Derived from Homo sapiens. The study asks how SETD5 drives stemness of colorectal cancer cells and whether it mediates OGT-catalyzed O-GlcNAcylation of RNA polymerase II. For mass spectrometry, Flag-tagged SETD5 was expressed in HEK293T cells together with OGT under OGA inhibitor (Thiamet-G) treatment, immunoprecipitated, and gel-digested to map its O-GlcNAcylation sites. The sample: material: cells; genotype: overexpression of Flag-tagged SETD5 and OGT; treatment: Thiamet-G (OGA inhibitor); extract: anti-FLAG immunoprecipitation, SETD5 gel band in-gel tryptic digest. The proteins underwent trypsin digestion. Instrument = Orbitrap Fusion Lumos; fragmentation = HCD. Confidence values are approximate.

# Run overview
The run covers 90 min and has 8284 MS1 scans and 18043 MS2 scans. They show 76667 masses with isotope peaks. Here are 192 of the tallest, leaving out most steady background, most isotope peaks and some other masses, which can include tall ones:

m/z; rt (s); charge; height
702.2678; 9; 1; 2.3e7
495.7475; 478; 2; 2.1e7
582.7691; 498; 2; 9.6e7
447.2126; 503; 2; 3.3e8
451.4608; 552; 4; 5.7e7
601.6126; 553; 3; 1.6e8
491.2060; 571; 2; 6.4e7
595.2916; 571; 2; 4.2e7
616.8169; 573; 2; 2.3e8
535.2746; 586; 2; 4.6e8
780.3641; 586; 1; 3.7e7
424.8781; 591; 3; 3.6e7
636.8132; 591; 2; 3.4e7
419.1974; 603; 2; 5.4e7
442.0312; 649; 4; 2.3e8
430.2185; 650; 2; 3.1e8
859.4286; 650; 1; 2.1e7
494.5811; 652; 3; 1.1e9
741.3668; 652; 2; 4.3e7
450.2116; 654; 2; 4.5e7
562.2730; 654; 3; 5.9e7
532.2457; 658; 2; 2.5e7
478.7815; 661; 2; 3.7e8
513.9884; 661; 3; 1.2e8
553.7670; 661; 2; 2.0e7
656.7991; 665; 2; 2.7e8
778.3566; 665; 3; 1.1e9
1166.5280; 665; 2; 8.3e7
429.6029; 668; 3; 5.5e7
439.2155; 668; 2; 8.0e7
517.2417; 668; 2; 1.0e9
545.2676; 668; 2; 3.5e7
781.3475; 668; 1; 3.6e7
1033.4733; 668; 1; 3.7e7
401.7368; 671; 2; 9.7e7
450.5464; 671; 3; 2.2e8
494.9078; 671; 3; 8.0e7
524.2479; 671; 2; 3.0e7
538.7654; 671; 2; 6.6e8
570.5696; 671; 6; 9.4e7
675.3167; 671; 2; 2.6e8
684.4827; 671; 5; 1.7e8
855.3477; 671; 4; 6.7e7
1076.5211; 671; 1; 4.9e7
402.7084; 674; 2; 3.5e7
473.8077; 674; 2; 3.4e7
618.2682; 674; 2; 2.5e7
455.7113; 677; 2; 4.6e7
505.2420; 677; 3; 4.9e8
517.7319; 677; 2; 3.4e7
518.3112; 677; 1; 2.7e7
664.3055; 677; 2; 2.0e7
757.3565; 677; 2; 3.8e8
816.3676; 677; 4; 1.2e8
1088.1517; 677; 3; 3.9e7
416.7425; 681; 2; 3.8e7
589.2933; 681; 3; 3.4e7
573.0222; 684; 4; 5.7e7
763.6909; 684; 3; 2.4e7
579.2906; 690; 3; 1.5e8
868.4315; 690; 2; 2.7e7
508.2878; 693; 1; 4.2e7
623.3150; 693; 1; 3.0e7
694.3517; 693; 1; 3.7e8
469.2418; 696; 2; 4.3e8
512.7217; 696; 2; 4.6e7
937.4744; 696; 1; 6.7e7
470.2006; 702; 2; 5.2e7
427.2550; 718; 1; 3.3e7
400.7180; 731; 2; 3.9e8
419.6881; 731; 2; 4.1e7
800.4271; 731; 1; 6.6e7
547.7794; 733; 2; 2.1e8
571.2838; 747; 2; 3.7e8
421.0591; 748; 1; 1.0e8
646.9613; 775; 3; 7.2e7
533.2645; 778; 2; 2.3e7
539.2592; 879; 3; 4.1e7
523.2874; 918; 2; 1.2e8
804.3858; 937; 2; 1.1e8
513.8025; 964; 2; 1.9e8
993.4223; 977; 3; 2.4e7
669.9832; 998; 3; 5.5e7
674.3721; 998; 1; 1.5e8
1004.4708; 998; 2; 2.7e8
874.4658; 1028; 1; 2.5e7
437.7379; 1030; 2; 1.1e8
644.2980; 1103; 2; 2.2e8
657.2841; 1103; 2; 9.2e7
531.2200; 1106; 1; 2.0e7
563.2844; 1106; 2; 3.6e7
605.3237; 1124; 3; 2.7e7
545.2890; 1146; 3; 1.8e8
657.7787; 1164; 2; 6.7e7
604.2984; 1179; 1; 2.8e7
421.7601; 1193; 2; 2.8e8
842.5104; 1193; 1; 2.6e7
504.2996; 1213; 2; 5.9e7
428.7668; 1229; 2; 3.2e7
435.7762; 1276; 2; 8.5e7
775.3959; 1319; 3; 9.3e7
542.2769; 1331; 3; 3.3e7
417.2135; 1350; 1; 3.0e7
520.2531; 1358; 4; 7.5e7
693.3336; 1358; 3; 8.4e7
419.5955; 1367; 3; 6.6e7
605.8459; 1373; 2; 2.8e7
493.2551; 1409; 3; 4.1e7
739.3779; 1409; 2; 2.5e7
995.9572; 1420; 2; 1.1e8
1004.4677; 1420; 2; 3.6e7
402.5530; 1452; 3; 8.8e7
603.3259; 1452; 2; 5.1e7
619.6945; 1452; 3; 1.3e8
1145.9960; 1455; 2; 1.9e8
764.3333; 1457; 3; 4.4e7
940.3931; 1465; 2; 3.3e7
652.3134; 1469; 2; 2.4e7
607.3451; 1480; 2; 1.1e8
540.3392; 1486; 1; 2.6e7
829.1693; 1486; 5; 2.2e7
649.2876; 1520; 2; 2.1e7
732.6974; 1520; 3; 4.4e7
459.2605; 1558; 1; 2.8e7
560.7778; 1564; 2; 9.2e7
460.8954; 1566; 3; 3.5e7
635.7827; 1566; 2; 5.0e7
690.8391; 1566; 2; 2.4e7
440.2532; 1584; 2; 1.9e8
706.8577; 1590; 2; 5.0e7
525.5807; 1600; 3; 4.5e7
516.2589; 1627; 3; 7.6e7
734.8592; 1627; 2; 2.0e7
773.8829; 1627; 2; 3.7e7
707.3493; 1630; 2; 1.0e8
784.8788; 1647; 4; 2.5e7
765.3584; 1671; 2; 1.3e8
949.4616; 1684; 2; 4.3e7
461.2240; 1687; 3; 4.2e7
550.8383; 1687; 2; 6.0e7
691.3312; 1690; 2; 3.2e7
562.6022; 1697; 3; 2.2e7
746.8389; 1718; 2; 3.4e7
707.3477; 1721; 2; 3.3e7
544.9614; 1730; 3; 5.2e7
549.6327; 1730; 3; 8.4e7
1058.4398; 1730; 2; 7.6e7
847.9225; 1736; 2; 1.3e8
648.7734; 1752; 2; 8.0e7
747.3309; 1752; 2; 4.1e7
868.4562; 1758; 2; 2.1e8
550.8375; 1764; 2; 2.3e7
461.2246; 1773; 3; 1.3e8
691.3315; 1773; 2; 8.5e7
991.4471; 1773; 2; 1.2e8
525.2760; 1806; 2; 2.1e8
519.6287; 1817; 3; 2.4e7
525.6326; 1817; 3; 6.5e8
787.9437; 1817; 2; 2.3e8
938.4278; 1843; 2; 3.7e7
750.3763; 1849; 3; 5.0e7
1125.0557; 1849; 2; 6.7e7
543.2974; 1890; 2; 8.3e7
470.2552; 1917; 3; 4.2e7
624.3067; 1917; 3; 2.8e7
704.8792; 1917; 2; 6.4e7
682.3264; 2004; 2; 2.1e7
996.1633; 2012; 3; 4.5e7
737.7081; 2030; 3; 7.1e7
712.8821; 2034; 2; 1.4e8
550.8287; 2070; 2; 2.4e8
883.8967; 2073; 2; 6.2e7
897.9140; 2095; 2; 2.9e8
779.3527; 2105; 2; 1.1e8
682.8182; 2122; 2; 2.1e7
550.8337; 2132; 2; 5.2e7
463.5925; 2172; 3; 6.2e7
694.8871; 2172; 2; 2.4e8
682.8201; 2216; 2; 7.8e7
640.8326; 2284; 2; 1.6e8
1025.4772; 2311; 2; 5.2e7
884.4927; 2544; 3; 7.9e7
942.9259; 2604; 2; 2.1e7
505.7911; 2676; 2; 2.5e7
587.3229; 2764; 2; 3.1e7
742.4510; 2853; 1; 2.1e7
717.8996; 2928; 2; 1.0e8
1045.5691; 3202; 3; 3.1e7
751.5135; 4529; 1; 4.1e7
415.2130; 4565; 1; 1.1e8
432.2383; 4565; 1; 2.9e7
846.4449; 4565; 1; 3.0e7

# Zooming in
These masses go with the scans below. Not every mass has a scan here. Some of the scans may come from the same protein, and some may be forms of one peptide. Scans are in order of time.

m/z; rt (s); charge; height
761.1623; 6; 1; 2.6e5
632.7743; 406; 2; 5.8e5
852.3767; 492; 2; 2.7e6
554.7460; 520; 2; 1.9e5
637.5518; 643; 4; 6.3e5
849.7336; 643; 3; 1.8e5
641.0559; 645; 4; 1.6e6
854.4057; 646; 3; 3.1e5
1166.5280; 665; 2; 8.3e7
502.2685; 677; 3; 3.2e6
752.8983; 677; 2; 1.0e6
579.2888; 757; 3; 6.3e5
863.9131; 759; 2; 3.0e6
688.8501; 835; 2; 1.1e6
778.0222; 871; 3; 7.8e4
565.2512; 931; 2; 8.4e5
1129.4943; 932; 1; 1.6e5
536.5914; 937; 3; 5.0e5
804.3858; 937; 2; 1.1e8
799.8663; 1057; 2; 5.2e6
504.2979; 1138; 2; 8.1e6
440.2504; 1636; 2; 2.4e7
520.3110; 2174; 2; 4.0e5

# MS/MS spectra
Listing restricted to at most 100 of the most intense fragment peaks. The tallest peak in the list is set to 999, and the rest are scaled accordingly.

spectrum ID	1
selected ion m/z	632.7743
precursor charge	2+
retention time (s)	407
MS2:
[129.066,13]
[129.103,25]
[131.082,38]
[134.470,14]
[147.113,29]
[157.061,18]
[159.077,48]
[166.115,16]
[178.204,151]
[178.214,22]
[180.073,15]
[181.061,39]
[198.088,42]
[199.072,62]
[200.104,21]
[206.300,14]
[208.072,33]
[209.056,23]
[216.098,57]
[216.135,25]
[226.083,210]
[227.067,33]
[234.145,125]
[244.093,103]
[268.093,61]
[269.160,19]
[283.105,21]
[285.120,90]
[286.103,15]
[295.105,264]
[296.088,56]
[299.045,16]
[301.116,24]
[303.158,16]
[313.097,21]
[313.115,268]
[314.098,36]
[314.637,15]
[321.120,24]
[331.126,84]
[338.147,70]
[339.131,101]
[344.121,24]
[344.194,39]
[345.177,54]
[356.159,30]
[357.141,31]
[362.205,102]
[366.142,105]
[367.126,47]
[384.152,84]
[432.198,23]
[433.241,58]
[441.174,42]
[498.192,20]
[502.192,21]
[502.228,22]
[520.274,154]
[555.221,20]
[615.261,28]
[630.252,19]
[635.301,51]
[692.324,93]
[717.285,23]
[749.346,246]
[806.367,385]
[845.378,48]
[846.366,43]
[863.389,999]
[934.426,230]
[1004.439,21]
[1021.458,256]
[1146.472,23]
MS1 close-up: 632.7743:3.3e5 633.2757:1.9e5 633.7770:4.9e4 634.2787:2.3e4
Candidate peptides:
- ENSAGGGGDSAQSK (very strong)
Protein: Histone-lysine N-methyltransferase SETD5 (SETD5, Q9C0A6)
Marked peaks:
internal AG	129.066
y1-H2O	129.103
internal SA-CO	131.082
y1	147.113
internal SA	159.077
internal AQ	200.104
a2	216.098
y2-H2O	216.135
b2-H2O	226.083
b2-NH3	227.067
y2	234.145
b2	244.093
b3-H2O	313.115
b3-NH3	314.098
b3	331.126
y3-H2O	344.194
y3-NH3	345.177
y3	362.205
b4-H2O	384.152
y10²⁺	432.198
y4	433.241
b5-H2O	441.174
b6-H2O	498.192
y12-H2O²⁺	502.228
y5	520.274
b7-H2O	555.221
b8	630.252
y6	635.301
y7	692.324
y8	749.346
y9	806.367
y10-H2O	845.378
y10-NH3	846.366
y10	863.389
y11	934.426
y12-NH3	1004.439
y12	1021.458

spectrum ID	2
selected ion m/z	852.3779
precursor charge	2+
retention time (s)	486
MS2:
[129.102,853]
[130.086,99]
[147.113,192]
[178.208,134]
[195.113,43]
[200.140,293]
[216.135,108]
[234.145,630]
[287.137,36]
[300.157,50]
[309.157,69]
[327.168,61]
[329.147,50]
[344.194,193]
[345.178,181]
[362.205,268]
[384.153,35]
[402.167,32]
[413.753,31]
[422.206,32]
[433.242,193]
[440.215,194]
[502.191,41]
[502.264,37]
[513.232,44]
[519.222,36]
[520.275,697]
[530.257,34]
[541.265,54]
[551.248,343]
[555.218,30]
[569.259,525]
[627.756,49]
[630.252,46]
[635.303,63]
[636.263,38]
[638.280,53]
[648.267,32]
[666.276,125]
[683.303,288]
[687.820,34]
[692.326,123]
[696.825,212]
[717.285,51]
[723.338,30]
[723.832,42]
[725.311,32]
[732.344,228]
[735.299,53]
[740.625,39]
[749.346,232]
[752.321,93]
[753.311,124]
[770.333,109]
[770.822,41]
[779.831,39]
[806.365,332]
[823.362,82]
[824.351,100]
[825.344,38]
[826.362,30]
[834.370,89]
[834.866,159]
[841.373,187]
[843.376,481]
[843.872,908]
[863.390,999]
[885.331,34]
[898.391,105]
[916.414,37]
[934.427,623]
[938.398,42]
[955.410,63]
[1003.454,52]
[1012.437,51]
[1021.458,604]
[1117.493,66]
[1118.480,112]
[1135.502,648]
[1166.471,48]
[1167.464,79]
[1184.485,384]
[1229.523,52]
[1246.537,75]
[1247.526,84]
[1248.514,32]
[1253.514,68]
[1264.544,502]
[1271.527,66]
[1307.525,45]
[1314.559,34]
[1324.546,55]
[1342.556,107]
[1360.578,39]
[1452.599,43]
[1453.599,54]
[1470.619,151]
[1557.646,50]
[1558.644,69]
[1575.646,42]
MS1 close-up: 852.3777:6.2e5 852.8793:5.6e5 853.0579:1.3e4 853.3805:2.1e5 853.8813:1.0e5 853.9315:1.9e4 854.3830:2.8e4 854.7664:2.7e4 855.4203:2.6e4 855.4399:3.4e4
Relative to scan 1, the neutral mass is about 439.21 Da heavier. Recurring here: that scan's y5, y6, y7, y8, y9, y10, y11 and y12. Shifted by that mass: that scan's b2 to 683.303 (b6 here), b3 to 770.333 (b7 here).
Candidate peptides:
- [Gln->pyro-Glu]-QEAKENSAGGGGDSAQSK (very strong)
Protein: Histone-lysine N-methyltransferase SETD5 (SETD5, Q9C0A6)
Marked peaks:
y1-H2O	129.102
y1-NH3	130.086
y1	147.113
internal AK	200.140
y2-H2O	216.135
y2	234.145
internal SAQ	287.137
y3-H2O	344.194
y3-NH3	345.178
y3	362.205
internal ENSA	402.167
b4-H2O	422.206
y4	433.242
b4	440.215
y5-H2O	502.264
y5	520.275
a5	541.265
b5-H2O	551.248
b5	569.259
b14-NH3²⁺	627.756
y6	635.303
b14²⁺	636.263
b6-NH3	666.276
b6	683.303
y15-H2O²⁺	687.820
y7	692.326
y15²⁺	696.825
y16-H2O²⁺	723.338
y16-NH3²⁺	723.832
y16²⁺	732.344
y8	749.346
b7-H2O	752.321
b7-NH3	753.311
b7	770.333
b17-NH3²⁺	770.822
y9	806.365
b8-H2O	823.362
b8-NH3	824.351
b8	841.373
p-H2O²⁺	843.376
p-NH3²⁺	843.872
y10	863.390
b9	898.391
y11-H2O	916.414
y11	934.427
b10	955.410
y12-H2O	1003.454
b11	1012.437
y12	1021.458
y13-H2O	1117.493
y13-NH3	1118.480
y13	1135.502
b13-H2O	1166.471
b13-NH3	1167.464
b13	1184.485
y14-H2O	1246.537
y14-NH3	1247.526
b14-H2O	1253.514
y14	1264.544
b14	1271.527
a15	1314.559
b15-H2O	1324.546
b15	1342.556
b16-H2O	1452.599
b16-NH3	1453.599
b16	1470.619
b17	1557.646
b17 isotope	1558.644

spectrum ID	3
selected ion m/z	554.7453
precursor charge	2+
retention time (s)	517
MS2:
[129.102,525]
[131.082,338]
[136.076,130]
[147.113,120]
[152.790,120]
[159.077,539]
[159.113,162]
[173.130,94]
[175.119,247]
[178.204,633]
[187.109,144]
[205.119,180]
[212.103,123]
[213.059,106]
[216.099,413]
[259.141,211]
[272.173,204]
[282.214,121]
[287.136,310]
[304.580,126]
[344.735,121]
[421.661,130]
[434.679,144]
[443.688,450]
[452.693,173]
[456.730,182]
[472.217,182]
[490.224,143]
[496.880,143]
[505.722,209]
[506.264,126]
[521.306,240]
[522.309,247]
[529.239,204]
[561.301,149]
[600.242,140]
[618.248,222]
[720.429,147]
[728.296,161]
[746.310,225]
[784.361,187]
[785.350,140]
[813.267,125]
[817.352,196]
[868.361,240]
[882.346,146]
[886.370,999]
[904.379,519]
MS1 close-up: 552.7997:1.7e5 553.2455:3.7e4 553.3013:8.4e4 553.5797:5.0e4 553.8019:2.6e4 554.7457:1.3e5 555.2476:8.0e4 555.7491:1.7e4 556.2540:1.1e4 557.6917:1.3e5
Candidate peptides:
- SAGAGQGSSNSVS (very strong)
Protein: Histone-lysine N-methyltransferase SETD5 (SETD5, Q9C0A6)
Marked peaks:
a2	131.082
b2	159.077
y2-H2O	187.109
y2	205.119
b3	216.099
a4	259.141
b4	287.136
b6	472.217
b7	529.239
b10	817.352
b11-H2O	886.370
b11	904.379

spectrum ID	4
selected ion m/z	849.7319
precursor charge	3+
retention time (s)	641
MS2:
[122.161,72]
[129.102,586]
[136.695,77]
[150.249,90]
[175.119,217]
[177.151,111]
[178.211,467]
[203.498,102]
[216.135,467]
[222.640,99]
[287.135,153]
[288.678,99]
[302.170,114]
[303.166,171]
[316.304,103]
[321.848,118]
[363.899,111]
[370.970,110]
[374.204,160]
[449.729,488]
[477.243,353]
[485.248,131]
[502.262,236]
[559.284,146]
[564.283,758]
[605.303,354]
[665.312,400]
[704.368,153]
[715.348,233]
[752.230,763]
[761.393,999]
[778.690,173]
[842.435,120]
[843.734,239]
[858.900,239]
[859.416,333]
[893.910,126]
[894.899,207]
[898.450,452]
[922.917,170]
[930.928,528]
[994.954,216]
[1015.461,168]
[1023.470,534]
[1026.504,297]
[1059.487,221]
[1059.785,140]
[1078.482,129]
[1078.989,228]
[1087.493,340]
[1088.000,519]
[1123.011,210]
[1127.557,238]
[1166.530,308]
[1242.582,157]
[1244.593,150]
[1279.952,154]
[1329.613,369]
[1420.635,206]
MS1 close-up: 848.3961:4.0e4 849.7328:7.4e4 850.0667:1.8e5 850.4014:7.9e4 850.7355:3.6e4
Candidate peptides:
- SKSAGAGQGSSNSVSDTGAHGVQGSSAR (very strong)
Protein: Histone-lysine N-methyltransferase SETD5 (SETD5, Q9C0A6)
Marked peaks:
y1	175.119
b2	216.135
internal SAGA	287.135
b3	303.166
b4	374.204
y9²⁺	449.729
y5	477.243
y10²⁺	485.248
b6	502.262
b7	559.284
y12²⁺	564.283
y6	605.303
y14²⁺	665.312
y7	704.368
y8	761.393
p-H2O³⁺	843.734
y18²⁺	858.900
b20²⁺	893.910
y9	898.450
y20²⁺	930.928
y21²⁺	994.954
y22²⁺	1023.470
y11	1026.504
y24-H2O²⁺	1078.482
y24-NH3²⁺	1078.989
y24²⁺	1087.493
y24²⁺ isotope	1088.000
y25²⁺	1123.011
y12	1127.557
y26²⁺	1166.530
y13	1242.582
y14	1329.613
b16	1420.635

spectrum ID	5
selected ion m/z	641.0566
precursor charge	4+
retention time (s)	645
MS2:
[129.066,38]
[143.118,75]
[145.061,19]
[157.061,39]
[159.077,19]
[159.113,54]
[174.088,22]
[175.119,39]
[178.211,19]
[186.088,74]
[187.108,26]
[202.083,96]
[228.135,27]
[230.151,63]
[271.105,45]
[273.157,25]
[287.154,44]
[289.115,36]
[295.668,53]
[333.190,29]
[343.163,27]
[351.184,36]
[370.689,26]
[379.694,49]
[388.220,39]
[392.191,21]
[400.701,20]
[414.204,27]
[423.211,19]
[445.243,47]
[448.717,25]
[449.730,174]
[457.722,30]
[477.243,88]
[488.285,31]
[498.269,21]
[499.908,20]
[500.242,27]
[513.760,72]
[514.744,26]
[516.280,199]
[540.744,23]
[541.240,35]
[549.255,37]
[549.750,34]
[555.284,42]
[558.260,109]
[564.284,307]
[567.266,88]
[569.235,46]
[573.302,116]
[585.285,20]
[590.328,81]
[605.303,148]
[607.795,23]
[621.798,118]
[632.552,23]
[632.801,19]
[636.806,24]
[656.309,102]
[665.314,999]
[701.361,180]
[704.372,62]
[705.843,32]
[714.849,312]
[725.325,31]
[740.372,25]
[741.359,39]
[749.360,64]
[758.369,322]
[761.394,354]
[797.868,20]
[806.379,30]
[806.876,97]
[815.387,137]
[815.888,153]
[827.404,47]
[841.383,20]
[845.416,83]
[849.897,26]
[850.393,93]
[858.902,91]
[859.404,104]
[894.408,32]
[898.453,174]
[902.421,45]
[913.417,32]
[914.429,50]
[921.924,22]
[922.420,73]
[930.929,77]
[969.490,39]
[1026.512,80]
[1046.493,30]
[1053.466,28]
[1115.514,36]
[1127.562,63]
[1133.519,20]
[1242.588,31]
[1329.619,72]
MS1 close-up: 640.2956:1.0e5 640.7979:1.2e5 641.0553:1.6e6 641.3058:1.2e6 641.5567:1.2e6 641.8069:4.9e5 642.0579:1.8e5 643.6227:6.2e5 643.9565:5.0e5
Against scan 4, the neutral mass is about 14.02 Da heavier. The peaks in common include scan 4's y11, y12, y12²⁺, y13, y14, y14²⁺, y18²⁺ and y20²⁺. Shifted by that mass: that scan's b2 to 230.151, b4 to 388.220, b6 to 516.280, b7 to 573.302.
Candidate peptides:
- SK[Methyl]SAGAGQGSSNSVSDTGAHGVQGSSAR (strong)
Protein: Histone-lysine N-methyltransferase SETD5 (SETD5, Q9C0A6)
Marked peaks:
internal AG	129.066
internal GS	145.061
internal SA	159.077
internal SV-CO	159.113
internal SN-CO	174.088
y1	175.119
internal GQ	186.088
internal SV	187.108
internal SN	202.083
internal VQ	228.135
b2	230.151
internal SSN-H2O	271.105
b7²⁺	287.154
internal SSN	289.115
y3	333.190
b8²⁺	351.184
b9-H2O²⁺	370.689
b9²⁺	379.694
b4	388.220
b10-H2O²⁺	414.204
b10²⁺	423.211
b5	445.243
y9²⁺	449.730
b11-H2O²⁺	457.722
y5	477.243
a6	488.285
b6-H2O	498.269
y11²⁺	513.760
b12-H2O²⁺	514.744
b6	516.280
b13-H2O²⁺	558.260
y12²⁺	564.284
b13²⁺	567.266
b7	573.302
y6	605.303
b14-H2O²⁺	607.795
y13²⁺	621.798
p-NH3⁴⁺	636.806
y14-H2O²⁺	656.309
y14²⁺	665.314
b8	701.361
y7	704.372
y15-H2O²⁺	705.843
y15²⁺	714.849
b9-H2O	740.372
b9-NH3	741.359
y16-H2O²⁺	749.360
y8	761.394
y17-H2O²⁺	806.379
y17-NH3²⁺	806.876
y17²⁺	815.387
y17²⁺ isotope	815.888
b10-H2O	827.404
b10	845.416
y18-H2O²⁺	849.897
y18-NH3²⁺	850.393
y18²⁺	858.902
y18²⁺ isotope	859.404
y9	898.453
y19²⁺	902.421
b11-H2O	914.429
y20-H2O²⁺	921.924
y20-NH3²⁺	922.420
y20²⁺	930.929
y10	969.490
y11	1026.512
b12	1046.493
b13-H2O	1115.514
y12	1127.562
b13	1133.519
y13	1242.588
y14	1329.619

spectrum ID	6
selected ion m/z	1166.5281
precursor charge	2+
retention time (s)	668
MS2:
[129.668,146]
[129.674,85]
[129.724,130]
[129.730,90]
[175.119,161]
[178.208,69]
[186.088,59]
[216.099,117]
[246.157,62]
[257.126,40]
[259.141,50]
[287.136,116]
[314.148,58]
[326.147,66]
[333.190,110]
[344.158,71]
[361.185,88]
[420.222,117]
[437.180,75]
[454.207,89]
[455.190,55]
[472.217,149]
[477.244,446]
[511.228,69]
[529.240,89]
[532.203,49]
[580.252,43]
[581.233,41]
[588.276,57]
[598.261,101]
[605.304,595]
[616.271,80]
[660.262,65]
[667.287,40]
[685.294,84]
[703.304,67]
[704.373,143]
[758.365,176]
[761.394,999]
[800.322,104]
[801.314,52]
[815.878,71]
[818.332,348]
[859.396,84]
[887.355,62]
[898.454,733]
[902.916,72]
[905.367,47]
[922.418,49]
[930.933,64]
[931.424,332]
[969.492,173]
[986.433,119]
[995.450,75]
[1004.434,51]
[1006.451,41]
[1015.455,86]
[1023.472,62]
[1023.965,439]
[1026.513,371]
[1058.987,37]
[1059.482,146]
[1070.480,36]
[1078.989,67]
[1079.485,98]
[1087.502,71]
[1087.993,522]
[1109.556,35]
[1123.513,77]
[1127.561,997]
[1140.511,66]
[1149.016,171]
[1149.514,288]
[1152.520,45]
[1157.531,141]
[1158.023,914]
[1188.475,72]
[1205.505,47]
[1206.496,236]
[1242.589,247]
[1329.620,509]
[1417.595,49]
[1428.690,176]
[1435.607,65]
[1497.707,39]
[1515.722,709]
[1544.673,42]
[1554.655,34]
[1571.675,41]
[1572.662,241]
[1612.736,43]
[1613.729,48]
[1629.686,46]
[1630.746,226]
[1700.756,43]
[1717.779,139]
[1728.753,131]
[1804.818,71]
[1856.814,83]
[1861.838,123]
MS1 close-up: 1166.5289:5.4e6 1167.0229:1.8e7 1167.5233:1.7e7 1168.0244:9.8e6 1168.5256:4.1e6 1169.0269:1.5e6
Compared with scan 4, this peptide measures about 215.13 Da lighter. Shared peaks include scan 4's y9, y11, y12, y13, y14, y20²⁺, y22²⁺ and y24²⁺. Moved by the same mass, divided by the ion's charge: scan 4's b6 to 287.136 (b4 here), b7 to 344.158 (b5 here), b16 to 1205.505 (b14 here), y26²⁺ to 1058.987 (y23²⁺ here).
Candidate peptides:
- SAGAGQGSSNSVSDTGAHGVQGSSAR (very strong)
Protein: Histone-lysine N-methyltransferase SETD5 (SETD5, Q9C0A6)
Marked peaks:
y1	175.119
internal GQ	186.088
b3	216.099
y2	246.157
internal AGQ	257.126
a4	259.141
b4	287.136
internal GAGQ	314.148
b5-H2O	326.147
y3	333.190
b5	344.158
y4	420.222
b6-H2O	454.207
b6-NH3	455.190
b6	472.217
y5	477.244
b7-H2O	511.228
b7	529.240
y6-NH3	588.276
b8-H2O	598.261
y6	605.304
b8	616.271
b9-H2O	685.294
b9	703.304
y7	704.373
y16²⁺	758.365
y8	761.394
b10-NH3	800.322
b11-NH3	887.355
y9	898.454
y20-NH3²⁺	922.418
y20²⁺	930.933
y10	969.492
y22²⁺	1023.472
y11	1026.513
y23²⁺	1058.987
b25-H2O²⁺	1070.480
y24-NH3²⁺	1078.989
b25²⁺	1079.485
y24²⁺	1087.502
y12-H2O	1109.556
y12	1127.561
p-H2O²⁺	1157.531
p-NH3²⁺	1158.023
b14-NH3	1188.475
b14	1205.505
y13	1242.589
y14	1329.620
b17-NH3	1417.595
y15	1428.690
y16-H2O	1497.707
y16	1515.722
b18-NH3	1554.655
b18	1571.675
y17-NH3	1612.736
y17-NH3 isotope	1613.729

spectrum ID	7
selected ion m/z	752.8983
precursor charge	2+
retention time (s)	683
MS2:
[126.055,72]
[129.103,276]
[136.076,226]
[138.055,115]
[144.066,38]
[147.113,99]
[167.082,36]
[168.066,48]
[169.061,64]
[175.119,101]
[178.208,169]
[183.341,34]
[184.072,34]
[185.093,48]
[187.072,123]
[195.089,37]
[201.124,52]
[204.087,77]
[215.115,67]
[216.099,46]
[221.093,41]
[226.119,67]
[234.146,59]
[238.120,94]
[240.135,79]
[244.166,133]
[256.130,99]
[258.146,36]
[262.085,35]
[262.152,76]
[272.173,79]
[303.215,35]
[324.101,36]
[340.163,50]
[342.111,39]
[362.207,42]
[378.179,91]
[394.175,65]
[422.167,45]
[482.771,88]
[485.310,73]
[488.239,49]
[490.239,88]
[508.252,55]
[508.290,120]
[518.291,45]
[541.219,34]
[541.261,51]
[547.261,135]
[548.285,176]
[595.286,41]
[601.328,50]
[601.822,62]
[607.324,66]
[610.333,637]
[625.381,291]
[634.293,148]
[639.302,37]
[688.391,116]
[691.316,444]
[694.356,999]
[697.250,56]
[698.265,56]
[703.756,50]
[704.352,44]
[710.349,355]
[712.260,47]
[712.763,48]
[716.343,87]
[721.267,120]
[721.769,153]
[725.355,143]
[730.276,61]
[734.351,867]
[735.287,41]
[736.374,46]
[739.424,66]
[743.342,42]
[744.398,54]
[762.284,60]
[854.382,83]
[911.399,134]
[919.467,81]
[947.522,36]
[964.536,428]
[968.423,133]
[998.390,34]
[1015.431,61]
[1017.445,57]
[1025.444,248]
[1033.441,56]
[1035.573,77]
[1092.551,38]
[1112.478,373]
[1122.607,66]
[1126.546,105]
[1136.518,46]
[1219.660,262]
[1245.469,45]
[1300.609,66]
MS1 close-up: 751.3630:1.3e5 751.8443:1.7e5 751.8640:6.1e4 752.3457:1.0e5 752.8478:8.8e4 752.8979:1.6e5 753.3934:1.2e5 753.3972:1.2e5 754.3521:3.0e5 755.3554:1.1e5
Candidate peptides:
- EGVPSAPQNPPQRK (very strong)
Protein: Histone-lysine N-methyltransferase SETD5 (SETD5, Q9C0A6)
Marked peaks:
y1-H2O	129.103
y1	147.113
b2-H2O	169.061
b2	187.072
internal PSA-H2O	238.120
internal PSA	256.130
a3	258.146
y2	303.215
internal PQN	340.163
y8²⁺	482.771
y9²⁺	518.291
b6	541.261
internal PSAPQN	595.286
y11-H2O²⁺	601.328
y11-NH3²⁺	601.822
y11²⁺	610.333
y5	625.381
y6	739.424
y8	964.536
y9	1035.573
y10	1122.607
y11	1219.660

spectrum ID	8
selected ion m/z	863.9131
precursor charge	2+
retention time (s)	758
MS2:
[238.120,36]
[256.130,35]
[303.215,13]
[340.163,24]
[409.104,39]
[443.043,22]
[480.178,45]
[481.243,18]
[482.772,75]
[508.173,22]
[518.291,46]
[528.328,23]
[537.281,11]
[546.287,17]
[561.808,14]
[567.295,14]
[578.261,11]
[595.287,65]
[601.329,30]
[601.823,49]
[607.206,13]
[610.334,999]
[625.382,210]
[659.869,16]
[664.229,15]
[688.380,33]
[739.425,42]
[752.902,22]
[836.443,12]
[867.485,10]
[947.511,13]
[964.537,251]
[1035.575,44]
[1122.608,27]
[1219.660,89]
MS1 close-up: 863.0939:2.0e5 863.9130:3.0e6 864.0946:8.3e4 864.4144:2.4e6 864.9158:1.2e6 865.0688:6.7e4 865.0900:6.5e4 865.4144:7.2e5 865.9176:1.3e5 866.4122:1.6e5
Compared with scan 7, this peptide measures about 222.03 Da heavier. Shared peaks include that scan's y6, y8, y8²⁺, y9, y9²⁺, y10, y11 and y11²⁺. Moved by the same mass: that scan's b2 to 409.104 (b4 here).
Candidate peptides:
- AC[Trioxidation]EGVPSAPQNPPQRK (strong)
Protein: Histone-lysine N-methyltransferase SETD5 (SETD5, Q9C0A6)
Marked peaks:
internal PSA-H2O	238.120
internal PSA	256.130
y2	303.215
internal PQN	340.163
b4	409.104
a5	480.178
internal PSAPQ	481.243
y8²⁺	482.772
b5	508.173
y9²⁺	518.291
y4	528.328
y10²⁺	561.808
internal PSAPQN	595.287
y11-H2O²⁺	601.329
y11-NH3²⁺	601.823
y11²⁺	610.334
y5	625.382
y12²⁺	659.869
y13²⁺	688.380
y6	739.425
y14²⁺	752.902
y7	867.485
y8-NH3	947.511
y8	964.537
y9	1035.575
y10	1122.608
y11	1219.660

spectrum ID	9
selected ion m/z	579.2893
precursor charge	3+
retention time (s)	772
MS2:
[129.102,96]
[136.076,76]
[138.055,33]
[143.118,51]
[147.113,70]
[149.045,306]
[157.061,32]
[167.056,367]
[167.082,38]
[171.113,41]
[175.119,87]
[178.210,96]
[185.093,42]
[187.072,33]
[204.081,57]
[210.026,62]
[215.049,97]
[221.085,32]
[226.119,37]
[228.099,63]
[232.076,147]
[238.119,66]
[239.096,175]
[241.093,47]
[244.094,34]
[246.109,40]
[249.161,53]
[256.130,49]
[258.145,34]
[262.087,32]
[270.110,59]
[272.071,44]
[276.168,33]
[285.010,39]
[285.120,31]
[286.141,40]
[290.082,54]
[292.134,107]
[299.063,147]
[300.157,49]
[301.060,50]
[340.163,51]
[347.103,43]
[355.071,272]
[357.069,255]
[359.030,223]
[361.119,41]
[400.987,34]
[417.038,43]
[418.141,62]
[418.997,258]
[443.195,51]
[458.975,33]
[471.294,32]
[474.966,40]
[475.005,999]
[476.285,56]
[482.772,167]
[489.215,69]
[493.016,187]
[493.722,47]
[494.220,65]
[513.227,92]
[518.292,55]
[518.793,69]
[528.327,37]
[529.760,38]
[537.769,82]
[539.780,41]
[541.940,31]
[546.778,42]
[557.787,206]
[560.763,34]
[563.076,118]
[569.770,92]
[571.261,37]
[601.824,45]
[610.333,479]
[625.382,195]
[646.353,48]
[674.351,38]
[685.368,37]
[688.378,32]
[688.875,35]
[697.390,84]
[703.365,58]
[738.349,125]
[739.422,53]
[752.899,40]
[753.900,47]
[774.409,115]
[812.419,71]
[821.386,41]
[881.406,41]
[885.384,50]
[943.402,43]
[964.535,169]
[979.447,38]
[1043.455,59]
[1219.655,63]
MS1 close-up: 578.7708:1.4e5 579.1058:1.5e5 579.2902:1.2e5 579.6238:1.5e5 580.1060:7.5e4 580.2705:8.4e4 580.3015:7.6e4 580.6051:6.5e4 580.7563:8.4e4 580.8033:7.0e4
Relative to scan 8, this peptide measures about 9.03 Da heavier. Shared peaks include that scan's y6, y8, y8²⁺, y9²⁺, y11, y11²⁺, y13²⁺ and y14²⁺. Shifted by that mass: scan 8's b4 to 418.141.
Candidate peptides:
- AC[Carbamidomethyl]EGVPSAPQNPPQRK (very strong)
Protein: Histone-lysine N-methyltransferase SETD5 (SETD5, Q9C0A6)
Marked peaks:
y1-H2O	129.102
y1	147.113
a2	204.081
b2	232.076
b3	361.119
b4	418.141
y8²⁺	482.772
y9²⁺	518.292
y9²⁺ isotope	518.793
y4	528.327
y11-NH3²⁺	601.824
y11²⁺	610.333
y5	625.382
y13²⁺	688.378
y13²⁺ isotope	688.875
y6	739.422
y14²⁺	752.899
y8	964.535
y11	1219.655

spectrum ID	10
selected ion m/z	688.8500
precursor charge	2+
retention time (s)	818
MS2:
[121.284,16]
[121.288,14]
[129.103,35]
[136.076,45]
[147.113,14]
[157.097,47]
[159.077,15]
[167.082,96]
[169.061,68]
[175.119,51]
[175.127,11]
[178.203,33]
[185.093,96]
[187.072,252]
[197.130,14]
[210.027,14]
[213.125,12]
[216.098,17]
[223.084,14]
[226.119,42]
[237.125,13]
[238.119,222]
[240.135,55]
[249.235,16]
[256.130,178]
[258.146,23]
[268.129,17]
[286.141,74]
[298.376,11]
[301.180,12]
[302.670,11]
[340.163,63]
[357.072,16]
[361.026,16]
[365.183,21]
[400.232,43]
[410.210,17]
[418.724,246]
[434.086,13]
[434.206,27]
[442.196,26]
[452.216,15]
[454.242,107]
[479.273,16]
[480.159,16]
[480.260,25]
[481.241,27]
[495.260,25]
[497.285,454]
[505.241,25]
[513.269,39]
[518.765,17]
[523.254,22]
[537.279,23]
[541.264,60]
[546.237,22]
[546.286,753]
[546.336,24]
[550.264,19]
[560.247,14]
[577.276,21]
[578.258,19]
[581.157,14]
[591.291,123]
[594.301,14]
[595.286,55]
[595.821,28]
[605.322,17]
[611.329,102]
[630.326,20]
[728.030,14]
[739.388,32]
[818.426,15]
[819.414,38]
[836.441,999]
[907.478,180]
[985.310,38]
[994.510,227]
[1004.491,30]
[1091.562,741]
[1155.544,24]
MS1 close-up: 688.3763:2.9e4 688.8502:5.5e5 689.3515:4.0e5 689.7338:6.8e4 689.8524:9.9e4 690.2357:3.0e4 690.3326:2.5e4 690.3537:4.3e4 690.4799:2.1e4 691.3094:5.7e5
Relative to scan 7, this peptide measures about 128.10 Da lighter. Shared peaks include scan 7's b2 and b6. Moved by the same mass, divided by the ion's charge: scan 7's y2 to 175.119 (y1 here), y5 to 497.285 (y4 here), y6 to 611.329 (y5 here), y8 to 836.441 (y7 here), y8²⁺ to 418.724 (y7²⁺ here).
Candidate peptides:
- EGVPSAPQNPPQR (very strong)
Protein: Histone-lysine N-methyltransferase SETD5 (SETD5, Q9C0A6)
Marked peaks:
internal GV-CO	129.103
internal GV	157.097
a2	159.077
internal PS-H2O	167.082
b2-H2O	169.061
y1	175.119
internal PS	185.093
b2	187.072
internal VP	197.130
internal PQ	226.119
internal PSA-H2O	238.119
internal PSA	256.130
a3	258.146
b3-H2O	268.129
b3	286.141
internal PQN	340.163
b4-H2O	365.183
y3	400.232
y7-NH3²⁺	410.210
y7²⁺	418.724
b5-H2O	452.216
y8²⁺	454.242
y4-H2O	479.273
y4-NH3	480.260
internal PSAPQ	481.241
y4	497.285
a6	513.269
b6-H2O	523.254
y10-H2O²⁺	537.279
b6	541.264
y10²⁺	546.286
y5-NH3	594.301
internal PSAPQN	595.286
y11²⁺	595.821
y5	611.329
y6	739.388
y7-NH3	819.414
y7	836.441
y8	907.478
y9	994.510
y10	1091.562

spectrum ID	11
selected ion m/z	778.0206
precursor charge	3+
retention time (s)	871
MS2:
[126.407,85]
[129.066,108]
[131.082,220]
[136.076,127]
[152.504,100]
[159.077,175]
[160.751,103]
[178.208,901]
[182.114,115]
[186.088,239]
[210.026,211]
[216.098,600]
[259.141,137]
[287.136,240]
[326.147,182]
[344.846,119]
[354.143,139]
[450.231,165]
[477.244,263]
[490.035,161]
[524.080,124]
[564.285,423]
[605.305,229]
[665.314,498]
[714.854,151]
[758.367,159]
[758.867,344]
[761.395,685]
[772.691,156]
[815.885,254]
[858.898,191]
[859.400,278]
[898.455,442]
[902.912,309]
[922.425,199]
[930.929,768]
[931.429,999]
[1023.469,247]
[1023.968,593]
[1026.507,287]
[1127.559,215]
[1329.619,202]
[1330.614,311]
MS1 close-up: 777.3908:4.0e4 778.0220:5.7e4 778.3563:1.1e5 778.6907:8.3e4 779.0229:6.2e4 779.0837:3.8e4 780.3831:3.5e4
The same neutral mass as scan 6, at another charge, but 3 min later. Recurring here: scan 6's y8, y9, y11, y12, y14, y16²⁺, y20²⁺ and y22²⁺.
Candidate peptides:
- SAGAGQGSSNSVSDTGAHGVQGSSAR (very strong)
Protein: Histone-lysine N-methyltransferase SETD5 (SETD5, Q9C0A6)
Marked peaks:
internal AG	129.066
a2	131.082
b2	159.077
internal GQ	186.088
b3	216.098
a4	259.141
b4	287.136
b5-H2O	326.147
y5	477.244
y12²⁺	564.285
y6	605.305
y14²⁺	665.314
y15²⁺	714.854
y16²⁺	758.367
y8	761.395
y18²⁺	858.898
y18²⁺ isotope	859.400
y9	898.455
y20-NH3²⁺	922.425
y20²⁺	930.929
y20²⁺ isotope	931.429
y22²⁺	1023.469
y22²⁺ isotope	1023.968
y11	1026.507
y12	1127.559
y14	1329.619
y14 isotope	1330.614

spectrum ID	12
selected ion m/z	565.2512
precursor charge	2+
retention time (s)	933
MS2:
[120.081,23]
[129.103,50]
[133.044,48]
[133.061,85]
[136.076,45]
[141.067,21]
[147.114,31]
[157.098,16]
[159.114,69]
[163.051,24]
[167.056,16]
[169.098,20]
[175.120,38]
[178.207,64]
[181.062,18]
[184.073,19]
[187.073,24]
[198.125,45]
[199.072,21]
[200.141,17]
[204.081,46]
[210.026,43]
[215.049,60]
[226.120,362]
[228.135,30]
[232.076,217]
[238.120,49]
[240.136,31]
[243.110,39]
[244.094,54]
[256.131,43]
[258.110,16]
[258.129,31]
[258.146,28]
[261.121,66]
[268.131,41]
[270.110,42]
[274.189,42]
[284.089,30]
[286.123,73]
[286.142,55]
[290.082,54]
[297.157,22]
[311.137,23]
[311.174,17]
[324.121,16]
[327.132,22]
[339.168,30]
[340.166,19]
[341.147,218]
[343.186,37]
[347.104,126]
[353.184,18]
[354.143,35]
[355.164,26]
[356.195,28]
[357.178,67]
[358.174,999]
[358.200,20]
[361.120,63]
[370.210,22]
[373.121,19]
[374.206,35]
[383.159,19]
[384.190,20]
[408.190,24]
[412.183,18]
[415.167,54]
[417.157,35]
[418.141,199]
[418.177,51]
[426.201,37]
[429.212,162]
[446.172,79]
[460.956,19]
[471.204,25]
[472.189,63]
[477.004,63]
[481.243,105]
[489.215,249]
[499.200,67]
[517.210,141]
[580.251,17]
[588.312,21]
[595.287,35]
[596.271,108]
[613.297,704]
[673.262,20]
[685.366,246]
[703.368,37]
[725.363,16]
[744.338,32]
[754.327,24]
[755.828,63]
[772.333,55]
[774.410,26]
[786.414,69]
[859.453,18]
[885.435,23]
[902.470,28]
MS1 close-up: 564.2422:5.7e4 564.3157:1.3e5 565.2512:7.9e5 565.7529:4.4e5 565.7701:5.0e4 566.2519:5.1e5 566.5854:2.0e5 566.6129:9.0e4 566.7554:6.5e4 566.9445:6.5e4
Against scan 9, the neutral mass is about 606.36 Da lighter. Recurring here: scan 9's b2, b3 and b4. Shifted by that mass: that scan's y6 to 133.061 (y1 here), y8 to 358.174 (y3 here), y11 to 613.297 (y6 here).
Candidate peptides:
- AC[Carbamidomethyl]EGVPSAPQN (very strong)
Protein: Histone-lysine N-methyltransferase SETD5 (SETD5, Q9C0A6)
Marked peaks:
internal GV-CO	129.103
imm(C(cam))	133.044
y1	133.061
internal GV	157.098
internal AP	169.098
internal EG	187.073
internal PQ-CO	198.125
a2	204.081
internal PQ	226.120
b2	232.076
internal PSA-H2O	238.120
y2-H2O	243.110
y2-NH3	244.094
internal PSA	256.131
y2	261.121
internal EGV-H2O	268.131
internal EGV	286.142
internal C[Carbamidomethyl]E	290.082
internal APQ	297.157
y3-H2O	340.166
y3-NH3	341.147
internal C[Carbamidomethyl]EG	347.104
internal PSAP	353.184
y3	358.174
b3	361.120
internal SAPQ	384.190
y4-NH3	412.183
b4	418.141
y4	429.212
internal C[Carbamidomethyl]EGV	446.172
internal PSAPQ	481.243
a5	489.215
b5-H2O	499.200
b5	517.210
y6-H2O	595.287
y6-NH3	596.271
y6	613.297
a8	744.338
b8-H2O	754.327
b8	772.333

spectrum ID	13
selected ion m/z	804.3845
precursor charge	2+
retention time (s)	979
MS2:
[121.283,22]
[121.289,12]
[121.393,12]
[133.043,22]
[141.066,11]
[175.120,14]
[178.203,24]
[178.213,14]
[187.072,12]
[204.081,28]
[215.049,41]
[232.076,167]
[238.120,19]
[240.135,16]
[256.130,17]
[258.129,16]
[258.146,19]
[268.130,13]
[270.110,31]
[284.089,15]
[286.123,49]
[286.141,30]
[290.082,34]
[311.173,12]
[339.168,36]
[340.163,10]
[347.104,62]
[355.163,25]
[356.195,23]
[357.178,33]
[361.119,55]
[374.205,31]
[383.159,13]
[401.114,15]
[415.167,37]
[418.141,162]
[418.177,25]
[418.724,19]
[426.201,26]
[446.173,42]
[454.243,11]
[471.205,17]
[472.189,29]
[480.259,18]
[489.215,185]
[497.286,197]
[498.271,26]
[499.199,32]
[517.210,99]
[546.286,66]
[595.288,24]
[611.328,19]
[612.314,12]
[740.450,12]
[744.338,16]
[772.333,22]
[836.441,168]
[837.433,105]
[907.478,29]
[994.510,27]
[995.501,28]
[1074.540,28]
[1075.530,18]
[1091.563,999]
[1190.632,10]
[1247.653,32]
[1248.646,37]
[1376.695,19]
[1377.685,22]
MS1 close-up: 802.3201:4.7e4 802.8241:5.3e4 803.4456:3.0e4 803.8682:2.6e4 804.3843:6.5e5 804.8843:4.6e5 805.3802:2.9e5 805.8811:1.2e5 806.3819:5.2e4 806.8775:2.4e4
Relative to scan 9, this peptide measures about 128.09 Da lighter. The peaks in common include that scan's b2, b3 and b4. Moved by the same mass, divided by the ion's charge: that scan's y5 to 497.286 (y4 here), y6 to 611.328 (y5 here), y8 to 836.441 (y7 here), y8²⁺ to 418.724 (y7²⁺ here), y9²⁺ to 454.243 (y8²⁺ here).
Candidate peptides:
- AC[Carbamidomethyl]EGVPSAPQNPPQR (very strong)
Protein: Histone-lysine N-methyltransferase SETD5 (SETD5, Q9C0A6)
Marked peaks:
imm(C(cam))	133.043
y1	175.120
internal EG	187.072
a2	204.081
b2	232.076
internal PSA-H2O	238.120
internal PSA	256.130
internal EGV-H2O	268.130
internal EGV	286.141
internal C[Carbamidomethyl]E	290.082
internal PQN	340.163
internal C[Carbamidomethyl]EG	347.104
b3	361.119
b4	418.141
y7²⁺	418.724
internal C[Carbamidomethyl]EGV	446.173
y8²⁺	454.243
y4-NH3	480.259
a5	489.215
y4	497.286
b5-H2O	499.199
b5	517.210
y10²⁺	546.286
internal PSAPQN	595.288
y5	611.328
a8	744.338
b8	772.333
y7	836.441
y8	907.478
y9	994.510
y10-NH3	1074.540
y10	1091.563
y11	1190.632
y12	1247.653
y12 isotope	1248.646
y13	1376.695

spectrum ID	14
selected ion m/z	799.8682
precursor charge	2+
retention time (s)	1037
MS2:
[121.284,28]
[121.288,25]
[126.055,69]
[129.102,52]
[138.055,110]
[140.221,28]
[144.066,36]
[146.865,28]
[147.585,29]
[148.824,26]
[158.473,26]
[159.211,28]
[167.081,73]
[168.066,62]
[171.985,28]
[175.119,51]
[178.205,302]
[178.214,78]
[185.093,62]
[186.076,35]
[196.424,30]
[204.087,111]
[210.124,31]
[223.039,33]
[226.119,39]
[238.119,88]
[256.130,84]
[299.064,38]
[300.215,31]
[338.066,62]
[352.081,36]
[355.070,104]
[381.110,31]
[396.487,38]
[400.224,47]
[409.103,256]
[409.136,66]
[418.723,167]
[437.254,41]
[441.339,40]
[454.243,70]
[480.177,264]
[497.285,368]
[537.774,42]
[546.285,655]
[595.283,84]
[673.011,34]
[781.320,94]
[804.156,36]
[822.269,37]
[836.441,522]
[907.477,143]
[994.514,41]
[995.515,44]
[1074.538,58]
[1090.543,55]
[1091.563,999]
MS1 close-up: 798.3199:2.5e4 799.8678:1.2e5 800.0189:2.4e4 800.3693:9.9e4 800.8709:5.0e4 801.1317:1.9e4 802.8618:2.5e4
Relative to scan 13, this peptide measures about 9.03 Da lighter. Shared peaks include that scan's y4, y7, y7²⁺, y8, y8²⁺, y9, y10 and y10²⁺. Moved by the same mass: scan 13's b2 to 223.039, b3 to 352.081, b4 to 409.103.
Candidate peptides:
- AC[Trioxidation]EGVPSAPQNPPQR (strong)
Protein: Histone-lysine N-methyltransferase SETD5 (SETD5, Q9C0A6)
Marked peaks:
internal PS-H2O	167.081
y1	175.119
internal PS	185.093
b2	223.039
internal PQ	226.119
internal PSA-H2O	238.119
internal PSA	256.130
internal C[Trioxidation]EG	338.066
b3	352.081
a4	381.110
b4	409.103
y7²⁺	418.723
y8²⁺	454.243
y4	497.285
y10-NH3²⁺	537.774
y10²⁺	546.285
internal PSAPQN	595.283
y7	836.441
y8	907.477
y9	994.514
y9 isotope	995.515
y10-NH3	1074.538
y10	1091.563

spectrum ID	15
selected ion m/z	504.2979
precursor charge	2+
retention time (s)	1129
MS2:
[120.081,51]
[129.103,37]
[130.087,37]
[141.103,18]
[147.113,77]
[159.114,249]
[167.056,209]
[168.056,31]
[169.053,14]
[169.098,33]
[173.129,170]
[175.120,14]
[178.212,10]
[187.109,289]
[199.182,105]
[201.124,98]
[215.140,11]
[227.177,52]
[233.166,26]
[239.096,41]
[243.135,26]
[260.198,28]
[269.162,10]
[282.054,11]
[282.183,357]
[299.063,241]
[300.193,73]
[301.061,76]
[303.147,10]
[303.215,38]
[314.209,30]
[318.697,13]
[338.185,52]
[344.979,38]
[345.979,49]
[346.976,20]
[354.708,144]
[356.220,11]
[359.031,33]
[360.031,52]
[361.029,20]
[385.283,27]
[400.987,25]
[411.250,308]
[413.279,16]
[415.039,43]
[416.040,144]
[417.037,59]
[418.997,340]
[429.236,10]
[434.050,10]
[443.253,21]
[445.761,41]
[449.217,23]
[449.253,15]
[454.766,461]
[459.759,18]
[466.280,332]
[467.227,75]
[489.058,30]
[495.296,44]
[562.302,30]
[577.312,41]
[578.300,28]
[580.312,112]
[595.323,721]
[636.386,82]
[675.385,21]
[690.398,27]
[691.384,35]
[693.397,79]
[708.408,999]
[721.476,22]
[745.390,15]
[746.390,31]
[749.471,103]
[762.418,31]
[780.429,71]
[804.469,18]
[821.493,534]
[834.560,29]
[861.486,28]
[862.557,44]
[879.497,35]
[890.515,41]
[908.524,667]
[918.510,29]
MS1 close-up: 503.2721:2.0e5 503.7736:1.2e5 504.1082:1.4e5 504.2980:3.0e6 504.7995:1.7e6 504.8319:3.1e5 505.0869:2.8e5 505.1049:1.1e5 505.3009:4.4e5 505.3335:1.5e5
Candidate peptides:
- VSLLEYRK (very strong)
Protein: Histone-lysine N-methyltransferase SETD5 (SETD5, Q9C0A6) (or a close relative)
Marked peaks:
y1-H2O	129.103
y1-NH3	130.087
y1	147.113
a2	159.114
b2-H2O	169.098
internal SL-CO	173.129
b2	187.109
internal LL-CO	199.182
internal SL	201.124
internal LE-CO	215.140
internal LL	227.177
internal LE	243.135
b3-H2O	282.183
b3	300.193
y2	303.215
internal SLL	314.209
y5²⁺	354.708
internal LLE	356.220
a4	385.283
y6²⁺	411.250
b4	413.279
internal SLLE	443.253
y7-H2O²⁺	445.761
internal EYR	449.217
y3-NH3	449.253
y7²⁺	454.766
y3	466.280
p-H2O²⁺	495.296
internal LEYR	562.302
y4-H2O	577.312
y4-NH3	578.300
y4	595.323
y5-H2O	690.398
y5-NH3	691.384
y5	708.408
y6-NH3	804.469
y6	821.493
b7	861.486
y7-H2O	890.515
y7	908.524

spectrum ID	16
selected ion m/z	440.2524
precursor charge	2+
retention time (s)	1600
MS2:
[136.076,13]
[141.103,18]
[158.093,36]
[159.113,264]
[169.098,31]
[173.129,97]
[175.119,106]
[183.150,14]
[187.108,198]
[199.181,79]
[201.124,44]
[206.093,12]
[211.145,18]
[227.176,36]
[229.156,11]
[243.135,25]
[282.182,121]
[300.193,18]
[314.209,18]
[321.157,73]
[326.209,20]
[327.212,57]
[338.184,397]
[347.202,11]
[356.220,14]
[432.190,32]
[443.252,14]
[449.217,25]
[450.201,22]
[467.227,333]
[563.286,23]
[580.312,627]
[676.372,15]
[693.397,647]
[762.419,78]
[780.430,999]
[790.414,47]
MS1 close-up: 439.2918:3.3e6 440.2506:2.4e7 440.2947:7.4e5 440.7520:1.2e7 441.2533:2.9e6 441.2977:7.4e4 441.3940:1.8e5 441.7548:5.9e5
Relative to scan 15, the neutral mass is about 128.09 Da lighter. The peaks in common include that scan's b2 and b3. Shifted by that mass: that scan's y2 to 175.119 (y1 here), y3 to 338.184 (y2 here), y4 to 467.227 (y3 here), y5 to 580.312 (y4 here), y6 to 693.397 (y5 here).
Candidate peptides:
- VSLLEYR (very strong)
Protein: Histone-lysine N-methyltransferase SETD5 (SETD5, Q9C0A6) (or a close relative)
Marked peaks:
imm(Y)	136.076
y1-NH3	158.093
a2	159.113
b2-H2O	169.098
internal SL-CO	173.129
y1	175.119
b2	187.108
internal LL-CO	199.181
internal SL	201.124
internal LL	227.176
internal LE	243.135
b3-H2O	282.182
b3	300.193
internal SLL	314.209
y2-NH3	321.157
y2	338.184
y5²⁺	347.202
internal LLE	356.220
internal SLLE	443.252
y3-H2O	449.217
y3-NH3	450.201
y3	467.227
y4-NH3	563.286
y4	580.312
y5-NH3	676.372
y5	693.397
y6-H2O	762.419
y6	780.430

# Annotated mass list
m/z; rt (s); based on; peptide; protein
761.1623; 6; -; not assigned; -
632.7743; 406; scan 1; ENSAGGGGDSAQSK; SETD5
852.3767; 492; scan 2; [Gln->pyro-Glu]-QEAKENSAGGGGDSAQSK; SETD5
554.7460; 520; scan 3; SAGAGQGSSNSVS; SETD5
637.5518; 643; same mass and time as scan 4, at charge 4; SKSAGAGQGSSNSVSDTGAHGVQGSSAR; SETD5
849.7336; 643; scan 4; SKSAGAGQGSSNSVSDTGAHGVQGSSAR; SETD5
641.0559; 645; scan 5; SK[Methyl]SAGAGQGSSNSVSDTGAHGVQGSSAR; SETD5
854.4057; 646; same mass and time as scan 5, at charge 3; SK[Methyl]SAGAGQGSSNSVSDTGAHGVQGSSAR; SETD5
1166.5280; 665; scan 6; SAGAGQGSSNSVSDTGAHGVQGSSAR; SETD5
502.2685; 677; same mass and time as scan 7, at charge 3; EGVPSAPQNPPQRK; SETD5
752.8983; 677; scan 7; EGVPSAPQNPPQRK; SETD5
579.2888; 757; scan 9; AC[Carbamidomethyl]EGVPSAPQNPPQRK; SETD5
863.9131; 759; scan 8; AC[Trioxidation]EGVPSAPQNPPQRK; SETD5
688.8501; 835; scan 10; EGVPSAPQNPPQR; SETD5
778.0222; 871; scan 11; SAGAGQGSSNSVSDTGAHGVQGSSAR; SETD5
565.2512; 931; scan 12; AC[Carbamidomethyl]EGVPSAPQN; SETD5
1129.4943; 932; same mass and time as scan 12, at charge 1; AC[Carbamidomethyl]EGVPSAPQN; SETD5
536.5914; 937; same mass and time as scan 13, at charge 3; AC[Carbamidomethyl]EGVPSAPQNPPQR; SETD5
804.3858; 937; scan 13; AC[Carbamidomethyl]EGVPSAPQNPPQR; SETD5
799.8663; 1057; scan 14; AC[Trioxidation]EGVPSAPQNPPQR; SETD5
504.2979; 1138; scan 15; VSLLEYRK; SETD5 (or a close relative)
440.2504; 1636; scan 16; VSLLEYR; SETD5 (or a close relative)
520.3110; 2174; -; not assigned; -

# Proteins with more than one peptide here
- Scans 1, 2, 3, 4, 5, 6, 7, 8, 9, 10, 11, 12, 13, 14, 15 and 16: 12 peptides of Histone-lysine N-methyltransferase SETD5 (SETD5, Q9C0A6). These scans cover residues 1049-1064, 1066-1073 and 1076-1121 of its 1442 residues. 2 of the peptides could also come from a close relative.